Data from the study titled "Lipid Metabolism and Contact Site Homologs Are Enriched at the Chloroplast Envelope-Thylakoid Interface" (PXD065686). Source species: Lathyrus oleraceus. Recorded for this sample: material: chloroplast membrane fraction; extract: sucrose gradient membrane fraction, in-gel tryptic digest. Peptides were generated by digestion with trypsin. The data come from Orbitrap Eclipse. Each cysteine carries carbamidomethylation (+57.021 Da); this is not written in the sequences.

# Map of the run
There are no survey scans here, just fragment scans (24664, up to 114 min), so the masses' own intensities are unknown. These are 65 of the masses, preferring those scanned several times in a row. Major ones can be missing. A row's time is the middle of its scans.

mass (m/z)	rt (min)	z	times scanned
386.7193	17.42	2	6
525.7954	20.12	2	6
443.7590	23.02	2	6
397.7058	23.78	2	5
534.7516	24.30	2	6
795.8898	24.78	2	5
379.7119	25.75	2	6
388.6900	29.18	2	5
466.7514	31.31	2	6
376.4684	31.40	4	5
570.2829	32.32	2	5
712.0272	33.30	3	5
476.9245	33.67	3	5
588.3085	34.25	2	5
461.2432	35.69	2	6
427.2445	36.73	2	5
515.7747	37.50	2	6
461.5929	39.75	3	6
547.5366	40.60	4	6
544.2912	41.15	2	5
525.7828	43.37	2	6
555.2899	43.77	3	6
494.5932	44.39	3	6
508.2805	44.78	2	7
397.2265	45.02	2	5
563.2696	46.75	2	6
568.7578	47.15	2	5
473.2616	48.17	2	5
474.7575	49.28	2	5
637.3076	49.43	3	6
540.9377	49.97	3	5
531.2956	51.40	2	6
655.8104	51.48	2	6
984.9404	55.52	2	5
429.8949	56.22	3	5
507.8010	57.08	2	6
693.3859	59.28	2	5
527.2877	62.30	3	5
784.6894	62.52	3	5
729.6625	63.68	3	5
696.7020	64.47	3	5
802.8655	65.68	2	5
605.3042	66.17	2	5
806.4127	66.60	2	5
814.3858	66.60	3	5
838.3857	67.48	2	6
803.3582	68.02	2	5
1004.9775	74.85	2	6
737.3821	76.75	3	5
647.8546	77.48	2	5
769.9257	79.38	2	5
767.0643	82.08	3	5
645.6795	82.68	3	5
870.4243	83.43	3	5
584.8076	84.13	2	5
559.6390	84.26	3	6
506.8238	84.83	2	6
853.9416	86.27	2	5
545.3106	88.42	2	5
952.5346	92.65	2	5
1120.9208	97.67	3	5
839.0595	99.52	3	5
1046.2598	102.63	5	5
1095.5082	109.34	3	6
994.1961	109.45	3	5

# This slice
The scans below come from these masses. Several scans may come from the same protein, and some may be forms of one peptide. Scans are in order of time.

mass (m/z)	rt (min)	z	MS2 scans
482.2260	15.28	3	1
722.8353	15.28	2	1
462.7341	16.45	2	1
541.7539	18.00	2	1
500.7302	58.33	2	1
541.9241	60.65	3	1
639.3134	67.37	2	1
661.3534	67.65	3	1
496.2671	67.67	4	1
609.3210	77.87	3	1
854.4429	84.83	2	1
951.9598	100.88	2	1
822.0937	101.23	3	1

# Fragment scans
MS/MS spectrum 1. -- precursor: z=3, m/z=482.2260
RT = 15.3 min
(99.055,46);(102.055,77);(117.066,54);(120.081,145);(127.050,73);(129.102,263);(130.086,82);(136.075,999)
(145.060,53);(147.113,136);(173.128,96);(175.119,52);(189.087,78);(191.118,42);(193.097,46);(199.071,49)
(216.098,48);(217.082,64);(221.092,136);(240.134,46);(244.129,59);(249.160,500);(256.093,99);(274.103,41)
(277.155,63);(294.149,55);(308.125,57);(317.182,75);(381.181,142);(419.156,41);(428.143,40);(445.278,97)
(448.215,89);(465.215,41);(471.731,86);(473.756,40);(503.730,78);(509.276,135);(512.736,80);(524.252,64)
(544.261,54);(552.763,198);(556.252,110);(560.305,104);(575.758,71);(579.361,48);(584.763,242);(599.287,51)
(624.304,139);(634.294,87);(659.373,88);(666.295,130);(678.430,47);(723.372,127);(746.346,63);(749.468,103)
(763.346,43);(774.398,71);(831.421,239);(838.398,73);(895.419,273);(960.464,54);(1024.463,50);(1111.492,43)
Marked peaks:
102.055 immonium E
117.066 int. GS-CO
127.050 int. GS-H2O
129.102 y1-H2O
130.086 y1-NH3
136.075 immonium Y
145.060 int. GS
147.113 y1
189.087 int. SE-CO
193.097 int. YG-CO
199.071 int. SE-H2O
217.082 int. SE
221.092 int. YG
244.129 int. DK
249.160 a2
256.093 int. GSE-H2O
274.103 int. GSE
277.155 b2
294.149 y2
308.125 int. YGS
317.182 y3-CH4SO
381.181 y3
445.278 y4-CH4SO
448.215 y8²⁺
503.730 y9-H2O²⁺
509.276 y4
512.736 y9²⁺
524.252 y10-CH4SO²⁺
552.763 y11-CH4SO²⁺
556.252 y10²⁺
560.305 y5-CH4SO
575.758 y11-H2O²⁺
584.763 y11²⁺
624.304 y5
634.294 y12-CH4SO²⁺
659.373 y6-CH4SO
666.295 y12²⁺
723.372 y6
774.398 y7-CH4SO
831.421 y8-CH4SO
838.398 y7
895.419 y8
960.464 y9-CH4SO
1024.463 y9
1111.492 y10
Best candidate: IYGSEGDVDKSM(ox)K (firm)

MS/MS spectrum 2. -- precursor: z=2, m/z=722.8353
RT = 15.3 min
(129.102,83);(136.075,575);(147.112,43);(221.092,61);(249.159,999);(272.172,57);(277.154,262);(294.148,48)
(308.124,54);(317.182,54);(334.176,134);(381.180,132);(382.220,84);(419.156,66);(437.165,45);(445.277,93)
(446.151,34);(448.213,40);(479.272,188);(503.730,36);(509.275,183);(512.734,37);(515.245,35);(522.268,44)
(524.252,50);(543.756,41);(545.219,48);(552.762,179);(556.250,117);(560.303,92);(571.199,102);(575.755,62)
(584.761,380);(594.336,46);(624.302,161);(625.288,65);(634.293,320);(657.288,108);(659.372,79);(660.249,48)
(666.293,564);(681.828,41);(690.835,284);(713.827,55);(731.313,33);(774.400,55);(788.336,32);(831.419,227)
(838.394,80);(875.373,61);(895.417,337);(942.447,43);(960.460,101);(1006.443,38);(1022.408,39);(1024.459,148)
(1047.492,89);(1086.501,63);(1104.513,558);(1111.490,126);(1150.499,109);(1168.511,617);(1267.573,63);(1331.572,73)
Same neutral mass as scan 1, at another charge and at about the same time. The peaks in common include scan 1's y8, y8²⁺, y9, y9²⁺, y10, y10²⁺, y11²⁺ and y12²⁺.
Marked peaks:
129.102 y1-H2O
136.075 immonium Y
147.112 y1
221.092 int. YG
249.159 a2
277.154 b2
294.148 y2
308.124 int. YGS
317.182 y3-CH4SO
334.176 b3
381.180 y3
437.165 int. YGSE
445.277 y4-CH4SO
448.213 y8²⁺
503.730 y9-H2O²⁺
509.275 y4
512.734 y9²⁺
524.252 y10-CH4SO²⁺
552.762 y11-CH4SO²⁺
556.250 y10²⁺
560.303 y5-CH4SO
575.755 y11-H2O²⁺
584.761 y11²⁺
624.302 y5
634.293 y12-CH4SO²⁺
657.288 y12-H2O²⁺
659.372 y6-CH4SO
666.293 y12²⁺
690.835 precursor-CH4SO²⁺
713.827 precursor-H2O²⁺
774.400 y7-CH4SO
831.419 y8-CH4SO
838.394 y7
895.417 y8
960.460 y9-CH4SO
1006.443 y9-H2O
1024.459 y9
1047.492 y10-CH4SO
1104.513 y11-CH4SO
1111.490 y10
1150.499 y11-H2O
1168.511 y11
1267.573 y12-CH4SO
1331.572 y12
Best candidate: IYGSEGDVDKSM(ox)K (firm)

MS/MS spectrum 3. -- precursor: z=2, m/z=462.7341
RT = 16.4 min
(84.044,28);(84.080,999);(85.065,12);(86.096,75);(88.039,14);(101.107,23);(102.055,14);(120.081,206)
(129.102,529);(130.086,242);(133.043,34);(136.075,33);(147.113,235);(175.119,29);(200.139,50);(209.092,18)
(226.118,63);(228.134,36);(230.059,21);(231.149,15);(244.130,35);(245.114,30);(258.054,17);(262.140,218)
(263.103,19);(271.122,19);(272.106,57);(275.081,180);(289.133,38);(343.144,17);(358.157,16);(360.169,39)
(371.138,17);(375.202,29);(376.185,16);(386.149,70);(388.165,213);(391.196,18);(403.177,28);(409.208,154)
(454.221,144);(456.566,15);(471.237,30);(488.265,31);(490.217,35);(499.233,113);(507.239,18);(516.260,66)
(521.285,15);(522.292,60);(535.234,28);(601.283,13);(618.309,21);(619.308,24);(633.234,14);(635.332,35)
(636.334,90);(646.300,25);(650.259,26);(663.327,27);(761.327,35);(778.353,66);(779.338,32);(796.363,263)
Marked peaks:
84.080 immonium K-NH3
86.096 immonium L/I
88.039 immonium D
101.107 a1
120.081 immonium F
129.102 y1-H2O
130.086 y1-NH3
133.043 immonium C(cam)
147.113 y1
200.139 int. NL-CO
228.134 int. NL
244.130 y2-H2O
245.114 y2-NH3
262.140 y2
263.103 int. FD
271.122 b2-H2O
272.106 b2-NH3
275.081 int. CN
289.133 b2
375.202 int. NLF
376.185 int. LFD
386.149 b3-NH3
388.165 int. CNL
391.196 y3-H2O
403.177 b3
409.208 y3
454.221 precursor-NH3²⁺
488.265 a4
499.233 b4-NH3
516.260 b4
522.292 y4
535.234 int. CNLF
619.308 y5-NH3
635.332 a5
636.334 y5
646.300 b5-NH3
663.327 b5
761.327 b6-NH3
778.353 b6
779.338 y6-NH3
796.363 y6
Best candidate: KCNLFDK (firm)

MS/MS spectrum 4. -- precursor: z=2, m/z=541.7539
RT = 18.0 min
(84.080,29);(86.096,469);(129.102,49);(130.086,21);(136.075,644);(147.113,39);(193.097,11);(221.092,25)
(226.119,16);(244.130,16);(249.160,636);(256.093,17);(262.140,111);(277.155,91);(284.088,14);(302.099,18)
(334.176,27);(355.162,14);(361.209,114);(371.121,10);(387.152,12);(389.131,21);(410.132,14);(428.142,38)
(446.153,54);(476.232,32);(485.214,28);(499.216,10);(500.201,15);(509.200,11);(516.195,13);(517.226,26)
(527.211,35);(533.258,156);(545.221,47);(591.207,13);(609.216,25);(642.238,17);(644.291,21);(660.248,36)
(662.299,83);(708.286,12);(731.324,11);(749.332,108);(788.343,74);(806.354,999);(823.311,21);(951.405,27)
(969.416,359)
Relative to scan 2, this peptide measures about 362.16 Da lighter. The peaks in common include scan 2's b2, b3 and y1. Shifted by that mass: scan 2's y5 to 262.140 (y2 here), y7 to 476.232 (y4 here), y8 to 533.258 (y5 here), y9 to 662.299 (y6 here), y10 to 749.332 (y7 here).
Marked peaks:
84.080 immonium K-NH3
86.096 immonium L/I
129.102 y1-H2O
130.086 y1-NH3
136.075 immonium Y
147.113 y1
193.097 int. YG-CO
221.092 int. YG
244.130 y2-H2O
249.160 a2
262.140 y2
277.155 b2
284.088 int. EGD-H2O
302.099 int. EGD
334.176 b3
361.209 y3
387.152 int. GDVD
389.131 int. SEGD
476.232 y4
485.214 y9²⁺
533.258 y5
644.291 y6-H2O
662.299 y6
731.324 y7-H2O
749.332 y7
788.343 y8-H2O
806.354 y8
951.405 y9-H2O
969.416 y9
Best candidate: IYGSEGDVDK (firm)

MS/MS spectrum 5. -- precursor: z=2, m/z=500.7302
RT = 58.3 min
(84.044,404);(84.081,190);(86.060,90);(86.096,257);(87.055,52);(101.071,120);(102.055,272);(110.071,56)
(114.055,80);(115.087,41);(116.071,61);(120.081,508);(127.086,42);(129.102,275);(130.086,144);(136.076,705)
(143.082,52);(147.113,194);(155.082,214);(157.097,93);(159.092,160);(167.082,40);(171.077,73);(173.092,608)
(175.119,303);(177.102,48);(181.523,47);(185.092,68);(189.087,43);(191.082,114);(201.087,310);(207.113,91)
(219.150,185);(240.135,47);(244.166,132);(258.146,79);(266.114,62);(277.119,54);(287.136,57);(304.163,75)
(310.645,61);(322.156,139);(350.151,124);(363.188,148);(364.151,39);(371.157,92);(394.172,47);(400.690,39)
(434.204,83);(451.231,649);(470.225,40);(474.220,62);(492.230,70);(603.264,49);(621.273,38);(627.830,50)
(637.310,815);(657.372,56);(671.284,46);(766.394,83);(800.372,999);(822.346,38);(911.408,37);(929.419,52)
Marked peaks:
84.044 immonium E-H2O
102.055 immonium E
120.081 immonium F
136.076 immonium Y
159.092 immonium W
173.092 a2
175.119 y1
201.087 b2
277.119 int. FE
287.136 y2-NH3
304.163 y2
310.645 y4-NH3²⁺
322.156 int. YW-CO
350.151 int. YW
364.151 b3
400.690 y5²⁺
434.204 y3-NH3
451.231 y3
637.310 y4
800.372 y5
911.408 y6-H2O
929.419 y6
Best candidate: AEYWFER (firm)

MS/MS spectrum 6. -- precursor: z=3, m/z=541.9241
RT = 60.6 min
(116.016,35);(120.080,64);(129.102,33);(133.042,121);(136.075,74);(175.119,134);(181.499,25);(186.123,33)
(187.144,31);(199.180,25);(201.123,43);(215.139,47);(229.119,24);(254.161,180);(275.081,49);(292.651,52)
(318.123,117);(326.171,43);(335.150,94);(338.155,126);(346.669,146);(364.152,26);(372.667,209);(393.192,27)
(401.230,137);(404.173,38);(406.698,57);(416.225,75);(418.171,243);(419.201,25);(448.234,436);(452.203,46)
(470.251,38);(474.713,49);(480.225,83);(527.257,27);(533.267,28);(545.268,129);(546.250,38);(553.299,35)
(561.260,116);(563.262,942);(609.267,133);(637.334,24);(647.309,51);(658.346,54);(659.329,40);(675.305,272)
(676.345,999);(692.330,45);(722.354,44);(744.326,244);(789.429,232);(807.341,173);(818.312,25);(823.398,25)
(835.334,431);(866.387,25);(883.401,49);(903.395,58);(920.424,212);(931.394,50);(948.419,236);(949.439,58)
Marked peaks:
120.080 immonium F
133.042 immonium C(cam)
175.119 y1
201.123 int. ID-CO
229.119 int. ID
254.161 b2
275.081 int. CN
318.123 y2-NH3
335.150 y2
338.155 b5²⁺
401.230 b3
418.171 b6²⁺
448.234 y3
474.713 b7²⁺
533.267 a4
561.260 b4
563.262 y4
647.309 a5
675.305 b5
676.345 y5
789.429 y6
807.341 a6
818.312 b6-NH3
835.334 b6
920.424 a7
931.394 b7-NH3
948.419 b7
Best candidate: RPFCNCLIDICR (firm)
Probable co-eluting peptide: LPDLNCSTIESAM(ox)R/3 at m/z 541.59, with b3 326.171, y3 393.192, y4 480.225, b5 553.299, y5 609.267, y6 722.354, y7 823.398

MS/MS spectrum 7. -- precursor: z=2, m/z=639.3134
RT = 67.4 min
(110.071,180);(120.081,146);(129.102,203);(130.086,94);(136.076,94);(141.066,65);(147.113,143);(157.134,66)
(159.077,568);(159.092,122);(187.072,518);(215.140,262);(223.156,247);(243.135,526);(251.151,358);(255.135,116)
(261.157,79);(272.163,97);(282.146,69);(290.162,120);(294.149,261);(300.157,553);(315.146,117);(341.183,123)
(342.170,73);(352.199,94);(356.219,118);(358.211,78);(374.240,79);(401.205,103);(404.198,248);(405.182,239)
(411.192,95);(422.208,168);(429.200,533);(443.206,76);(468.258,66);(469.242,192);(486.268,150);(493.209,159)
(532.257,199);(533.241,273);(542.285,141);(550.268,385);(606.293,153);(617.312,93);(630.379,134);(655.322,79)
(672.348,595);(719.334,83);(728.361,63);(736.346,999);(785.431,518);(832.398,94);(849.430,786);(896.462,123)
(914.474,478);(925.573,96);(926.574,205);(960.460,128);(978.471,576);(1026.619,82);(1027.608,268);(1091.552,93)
Marked peaks:
129.102 y1-H2O
130.086 y1-NH3
147.113 y1
159.077 a2
159.092 immonium W
187.072 b2
215.140 int. LE-CO
243.135 int. LE
272.163 a3
282.146 b3-H2O
294.149 y2
300.157 b3
315.146 int. WQ
356.219 int. LEL
358.211 y3-CH4SO
401.205 a4
404.198 y3-H2O
405.182 y3-NH3
411.192 b4-H2O
422.208 y3
429.200 b4
443.206 int. WQQ
486.268 y4-CH4SO
532.257 y4-H2O
533.241 y4-NH3
542.285 b5
550.268 y4
672.348 y5-CH4SO
728.361 b6
736.346 y5
785.431 y6-CH4SO
832.398 y6-NH3
849.430 y6
914.474 y7-CH4SO
960.460 y7-H2O
978.471 y7
1091.552 y8
Best candidate: DALELWQQM(ox)K (firm)

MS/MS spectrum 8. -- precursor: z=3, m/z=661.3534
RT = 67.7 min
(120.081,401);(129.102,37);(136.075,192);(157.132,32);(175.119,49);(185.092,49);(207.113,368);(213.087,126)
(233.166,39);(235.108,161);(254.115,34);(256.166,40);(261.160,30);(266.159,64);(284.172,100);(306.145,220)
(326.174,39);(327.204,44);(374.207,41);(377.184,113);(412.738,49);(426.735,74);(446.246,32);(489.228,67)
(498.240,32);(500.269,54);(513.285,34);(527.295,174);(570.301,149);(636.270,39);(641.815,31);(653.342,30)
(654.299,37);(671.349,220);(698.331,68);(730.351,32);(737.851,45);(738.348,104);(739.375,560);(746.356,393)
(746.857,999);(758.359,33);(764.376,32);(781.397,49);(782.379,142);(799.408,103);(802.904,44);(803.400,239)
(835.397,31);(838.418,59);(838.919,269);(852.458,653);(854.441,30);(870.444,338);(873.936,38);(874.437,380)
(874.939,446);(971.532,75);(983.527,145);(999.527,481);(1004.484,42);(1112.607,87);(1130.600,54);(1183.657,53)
Marked peaks:
120.081 immonium F
129.102 y1-H2O
185.092 int. PD-CO
213.087 int. PD
233.166 int. IF-CO
261.160 int. IF
284.172 y2
326.174 int. LPD
426.735 b8²⁺
500.269 b9²⁺
513.285 y5
527.295 b5
570.301 y6
653.342 y7-H2O
671.349 y7
739.375 b7
781.397 y8-H2O
782.379 y8-NH3
799.408 y8
852.458 b8
870.444 y9
971.532 a9
983.527 y10
999.527 b9
1112.607 b10
1130.600 y11
1183.657 b11
Best candidate: RGEALPDIFLAQTGTGAHK (firm)

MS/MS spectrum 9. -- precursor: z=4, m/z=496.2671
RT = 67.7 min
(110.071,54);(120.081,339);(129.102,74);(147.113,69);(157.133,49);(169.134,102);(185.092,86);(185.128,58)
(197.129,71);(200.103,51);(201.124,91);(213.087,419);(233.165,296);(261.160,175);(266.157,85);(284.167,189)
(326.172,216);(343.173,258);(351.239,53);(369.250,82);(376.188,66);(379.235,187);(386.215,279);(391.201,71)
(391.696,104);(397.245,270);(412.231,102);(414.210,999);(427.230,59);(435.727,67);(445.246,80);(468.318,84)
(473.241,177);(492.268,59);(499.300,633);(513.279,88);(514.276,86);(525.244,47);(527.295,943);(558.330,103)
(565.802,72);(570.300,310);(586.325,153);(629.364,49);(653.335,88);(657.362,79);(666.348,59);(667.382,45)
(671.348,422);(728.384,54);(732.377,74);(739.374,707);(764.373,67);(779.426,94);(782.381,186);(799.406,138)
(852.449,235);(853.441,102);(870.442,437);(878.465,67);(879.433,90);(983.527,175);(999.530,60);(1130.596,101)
The same neutral mass as scan 8, at another charge and at about the same time. Shared peaks include scan 8's b9, y5, y6, y7, y8, y9, y10 and y11.
Marked peaks:
110.071 immonium H
120.081 immonium F
129.102 y1-H2O
147.113 y1
157.133 int. AL-CO
185.092 int. PD-CO
185.128 int. AL
200.103 int. AQ
213.087 int. PD
233.165 int. IF-CO
261.160 int. IF
326.172 int. LPD
343.173 b3
376.188 int. DIF
386.215 a4
391.201 y8-H2O²⁺
391.696 y8-NH3²⁺
412.231 y4
414.210 b4
435.727 y9²⁺
473.241 int. PDIF
492.268 y10²⁺
499.300 a5
513.279 y5
527.295 b5
565.802 y11²⁺
570.300 y6
586.325 int. PDIFL
653.335 y7-H2O
657.362 int. PDIFLA
671.348 y7
728.384 y14²⁺
739.374 b7
782.381 y8-NH3
799.406 y8
870.442 y9
983.527 y10
999.530 b9
1130.596 y11
Best candidate: RGEALPDIFLAQTGTGAHK (firm)

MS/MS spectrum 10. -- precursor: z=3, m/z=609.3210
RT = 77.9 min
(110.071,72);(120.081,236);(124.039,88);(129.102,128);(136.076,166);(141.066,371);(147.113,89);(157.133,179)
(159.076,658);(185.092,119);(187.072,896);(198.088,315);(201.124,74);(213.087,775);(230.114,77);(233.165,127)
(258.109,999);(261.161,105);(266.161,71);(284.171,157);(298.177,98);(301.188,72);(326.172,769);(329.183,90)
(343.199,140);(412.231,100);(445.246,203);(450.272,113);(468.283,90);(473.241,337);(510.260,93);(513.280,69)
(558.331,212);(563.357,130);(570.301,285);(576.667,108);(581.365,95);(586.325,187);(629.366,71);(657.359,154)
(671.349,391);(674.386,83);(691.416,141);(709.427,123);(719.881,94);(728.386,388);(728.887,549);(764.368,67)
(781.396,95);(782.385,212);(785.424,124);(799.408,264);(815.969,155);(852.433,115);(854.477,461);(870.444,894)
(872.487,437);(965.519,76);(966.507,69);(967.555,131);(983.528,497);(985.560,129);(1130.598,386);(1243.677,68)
Against scan 8, this peptide measures about 156.10 Da lighter. Recurring here: scan 8's y2, y5, y6, y7, y8, y9, y10 and y11.
Marked peaks:
110.071 immonium H
120.081 immonium F
129.102 y1-H2O
147.113 y1
159.076 a2
185.092 int. PD-CO
187.072 b2
213.087 int. PD
230.114 a3
233.165 int. IF-CO
258.109 b3
261.161 int. IF
266.161 y2-H2O
284.171 y2
326.172 int. LPD
412.231 y4
473.241 int. PDIF
513.280 y5
570.301 y6
586.325 int. PDIFL
657.359 int. PDIFLA
671.349 y7
728.386 y14²⁺
728.887 y14²⁺+i
781.396 y8-H2O
782.385 y8-NH3
799.408 y8
852.433 y9-H2O
870.444 y9
965.519 y10-H2O
966.507 y10-NH3
983.528 y10
1130.598 y11
1243.677 y12
Best candidate: GEALPDIFLAQTGTGAHK (firm)

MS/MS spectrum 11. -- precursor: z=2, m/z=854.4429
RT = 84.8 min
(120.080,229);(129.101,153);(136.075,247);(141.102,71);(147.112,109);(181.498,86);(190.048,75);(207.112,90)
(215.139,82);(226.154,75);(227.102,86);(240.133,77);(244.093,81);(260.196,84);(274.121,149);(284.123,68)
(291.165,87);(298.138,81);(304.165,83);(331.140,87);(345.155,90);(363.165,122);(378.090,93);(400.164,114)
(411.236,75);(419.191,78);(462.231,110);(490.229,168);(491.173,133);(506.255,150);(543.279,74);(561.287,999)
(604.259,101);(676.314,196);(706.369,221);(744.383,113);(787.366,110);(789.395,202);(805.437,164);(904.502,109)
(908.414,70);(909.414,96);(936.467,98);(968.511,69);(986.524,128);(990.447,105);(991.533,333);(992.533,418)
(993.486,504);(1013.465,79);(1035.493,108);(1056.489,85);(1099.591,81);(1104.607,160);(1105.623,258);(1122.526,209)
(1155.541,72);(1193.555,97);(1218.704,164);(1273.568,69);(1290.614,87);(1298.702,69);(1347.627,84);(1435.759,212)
Marked peaks:
129.101 y1-H2O
147.112 y1
274.121 b2
291.165 y3
331.140 b3
378.090 int. CGC
491.173 b4
506.255 y5
604.259 b5
706.369 y7
789.395 y15-NH3²⁺
805.437 y8
904.502 y9
991.533 y10
992.533 y10+i
1104.607 y11
Best candidate: LCGCLLSVVSLSQGSK (firm)
Probable co-eluting peptide: ADGFVVQTGDPEGPAEGFIDPSTEK/3 at m/z 855.07, with b3 244.093, b5 490.229, y5 561.287, y6 676.314, y8 936.467, b10 990.447, y9 993.486, y10 1122.526, y11 1193.555, b13 1273.568, y12 1290.614, y13 1347.627

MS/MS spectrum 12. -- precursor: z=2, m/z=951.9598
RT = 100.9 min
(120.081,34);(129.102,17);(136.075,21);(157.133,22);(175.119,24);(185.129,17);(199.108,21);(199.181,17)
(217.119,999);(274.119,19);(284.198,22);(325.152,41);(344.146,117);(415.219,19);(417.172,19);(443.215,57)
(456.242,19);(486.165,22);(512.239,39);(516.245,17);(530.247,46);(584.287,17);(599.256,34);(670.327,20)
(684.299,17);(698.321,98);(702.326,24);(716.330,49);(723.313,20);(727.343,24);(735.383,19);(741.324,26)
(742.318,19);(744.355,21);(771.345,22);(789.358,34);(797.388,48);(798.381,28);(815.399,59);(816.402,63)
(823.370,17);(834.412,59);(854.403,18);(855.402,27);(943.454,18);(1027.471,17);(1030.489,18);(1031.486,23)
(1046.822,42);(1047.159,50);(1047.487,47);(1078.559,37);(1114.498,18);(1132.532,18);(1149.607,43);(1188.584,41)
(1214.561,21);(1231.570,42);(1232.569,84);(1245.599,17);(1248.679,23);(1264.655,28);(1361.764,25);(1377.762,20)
Marked peaks:
199.108 y2-H2O
217.119 y2
274.119 int. SW
344.146 b3
415.219 a4
417.172 int. QSNS
443.215 b4
512.239 b5-H2O
530.247 b5
698.321 b6-H2O
716.330 b6
797.388 b7-H2O
815.399 b7
943.454 b8
1030.489 b9
1031.486 b9+i
1231.570 b11
Best candidate: DDIVSWVQSNSPSASIPT (firm)

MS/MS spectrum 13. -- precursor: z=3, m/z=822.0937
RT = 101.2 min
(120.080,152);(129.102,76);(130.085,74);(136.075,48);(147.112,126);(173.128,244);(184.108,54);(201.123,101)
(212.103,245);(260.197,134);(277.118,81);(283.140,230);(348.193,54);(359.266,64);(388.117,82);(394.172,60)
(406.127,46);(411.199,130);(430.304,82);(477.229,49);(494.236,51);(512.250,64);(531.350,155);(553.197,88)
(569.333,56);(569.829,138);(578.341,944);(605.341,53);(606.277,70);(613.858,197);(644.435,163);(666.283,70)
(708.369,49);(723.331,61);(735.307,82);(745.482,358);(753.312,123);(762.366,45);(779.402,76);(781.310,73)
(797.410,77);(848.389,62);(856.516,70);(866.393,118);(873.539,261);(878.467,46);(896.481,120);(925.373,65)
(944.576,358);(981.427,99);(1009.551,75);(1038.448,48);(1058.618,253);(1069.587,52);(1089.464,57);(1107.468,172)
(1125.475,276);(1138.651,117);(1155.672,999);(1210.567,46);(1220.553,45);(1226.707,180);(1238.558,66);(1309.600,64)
Marked peaks:
120.080 immonium F
129.102 y1-H2O
130.085 y1-NH3
147.112 y1
173.128 a2
184.108 int. PN-CO
201.123 b2
212.103 int. PN
260.197 y2
277.118 int. FE
283.140 int. APN
348.193 b3
359.266 y3
388.117 int. EEM(ox)-H2O
406.127 int. EEM(ox)
411.199 int. PNAQ
430.304 y4
477.229 b4
512.250 int. PNAQT
531.350 y5
553.197 int. FEEM(ox)
569.333 y11-H2O²⁺
569.829 y11-NH3²⁺
578.341 y11²⁺
605.341 y12-NH3²⁺
606.277 b5
613.858 y12²⁺
644.435 y6
735.307 b6-H2O
745.482 y7
753.312 b6
848.389 b7-H2O
856.516 y8-NH3
866.393 b7
873.539 y8
944.576 y9
981.427 b8
1058.618 y10
1107.468 b10-H2O
1125.475 b10
1138.651 y11-NH3
1155.672 y11
1210.567 a11
1220.553 b11-H2O
1226.707 y12
1238.558 b11
1309.600 b12
Best candidate: SLFEEM(ox)IDSGIAPNAQTLTAVIK (firm)

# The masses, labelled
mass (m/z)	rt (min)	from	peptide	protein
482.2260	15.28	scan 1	IYGSEGDVDKSM(ox)K	Smr domain-containing protein (A0A9D4XCW5)
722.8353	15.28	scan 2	IYGSEGDVDKSM(ox)K	Smr domain-containing protein (A0A9D4XCW5)
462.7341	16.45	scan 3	KCNLFDK	Smr domain-containing protein (A0A9D4XCW5)
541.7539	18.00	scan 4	IYGSEGDVDK	Smr domain-containing protein (A0A9D4XCW5)
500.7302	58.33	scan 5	AEYWFER	Smr domain-containing protein (A0A9D4XCW5)
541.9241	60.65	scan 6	RPFCNCLIDICR	Smr domain-containing protein (A0A9D4XCW5)
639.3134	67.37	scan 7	DALELWQQM(ox)K	Smr domain-containing protein (A0A9D4XCW5)
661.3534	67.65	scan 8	RGEALPDIFLAQTGTGAHK	Smr domain-containing protein (A0A9D4XCW5)
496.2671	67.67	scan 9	RGEALPDIFLAQTGTGAHK	Smr domain-containing protein (A0A9D4XCW5)
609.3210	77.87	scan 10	GEALPDIFLAQTGTGAHK	Smr domain-containing protein (A0A9D4XCW5)
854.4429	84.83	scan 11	LCGCLLSVVSLSQGSK	Smr domain-containing protein (A0A9D4XCW5)
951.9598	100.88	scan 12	DDIVSWVQSNSPSASIPT	Smr domain-containing protein (A0A9D4XCW5)
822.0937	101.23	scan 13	SLFEEM(ox)IDSGIAPNAQTLTAVIK	Smr domain-containing protein (A0A9D4XCW5)

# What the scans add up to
- Scans 1, 2, 3, 4, 5, 6, 7, 8, 9, 10, 11, 12 and 13: 11 peptides of Smr domain-containing protein (KIW84_042401, A0A9D4XCW5). These scans cover residues 235-248, 349-371, 381-390, 443-455, 506-521, 571-582, 643-661 and 696-713 of its 713 residues.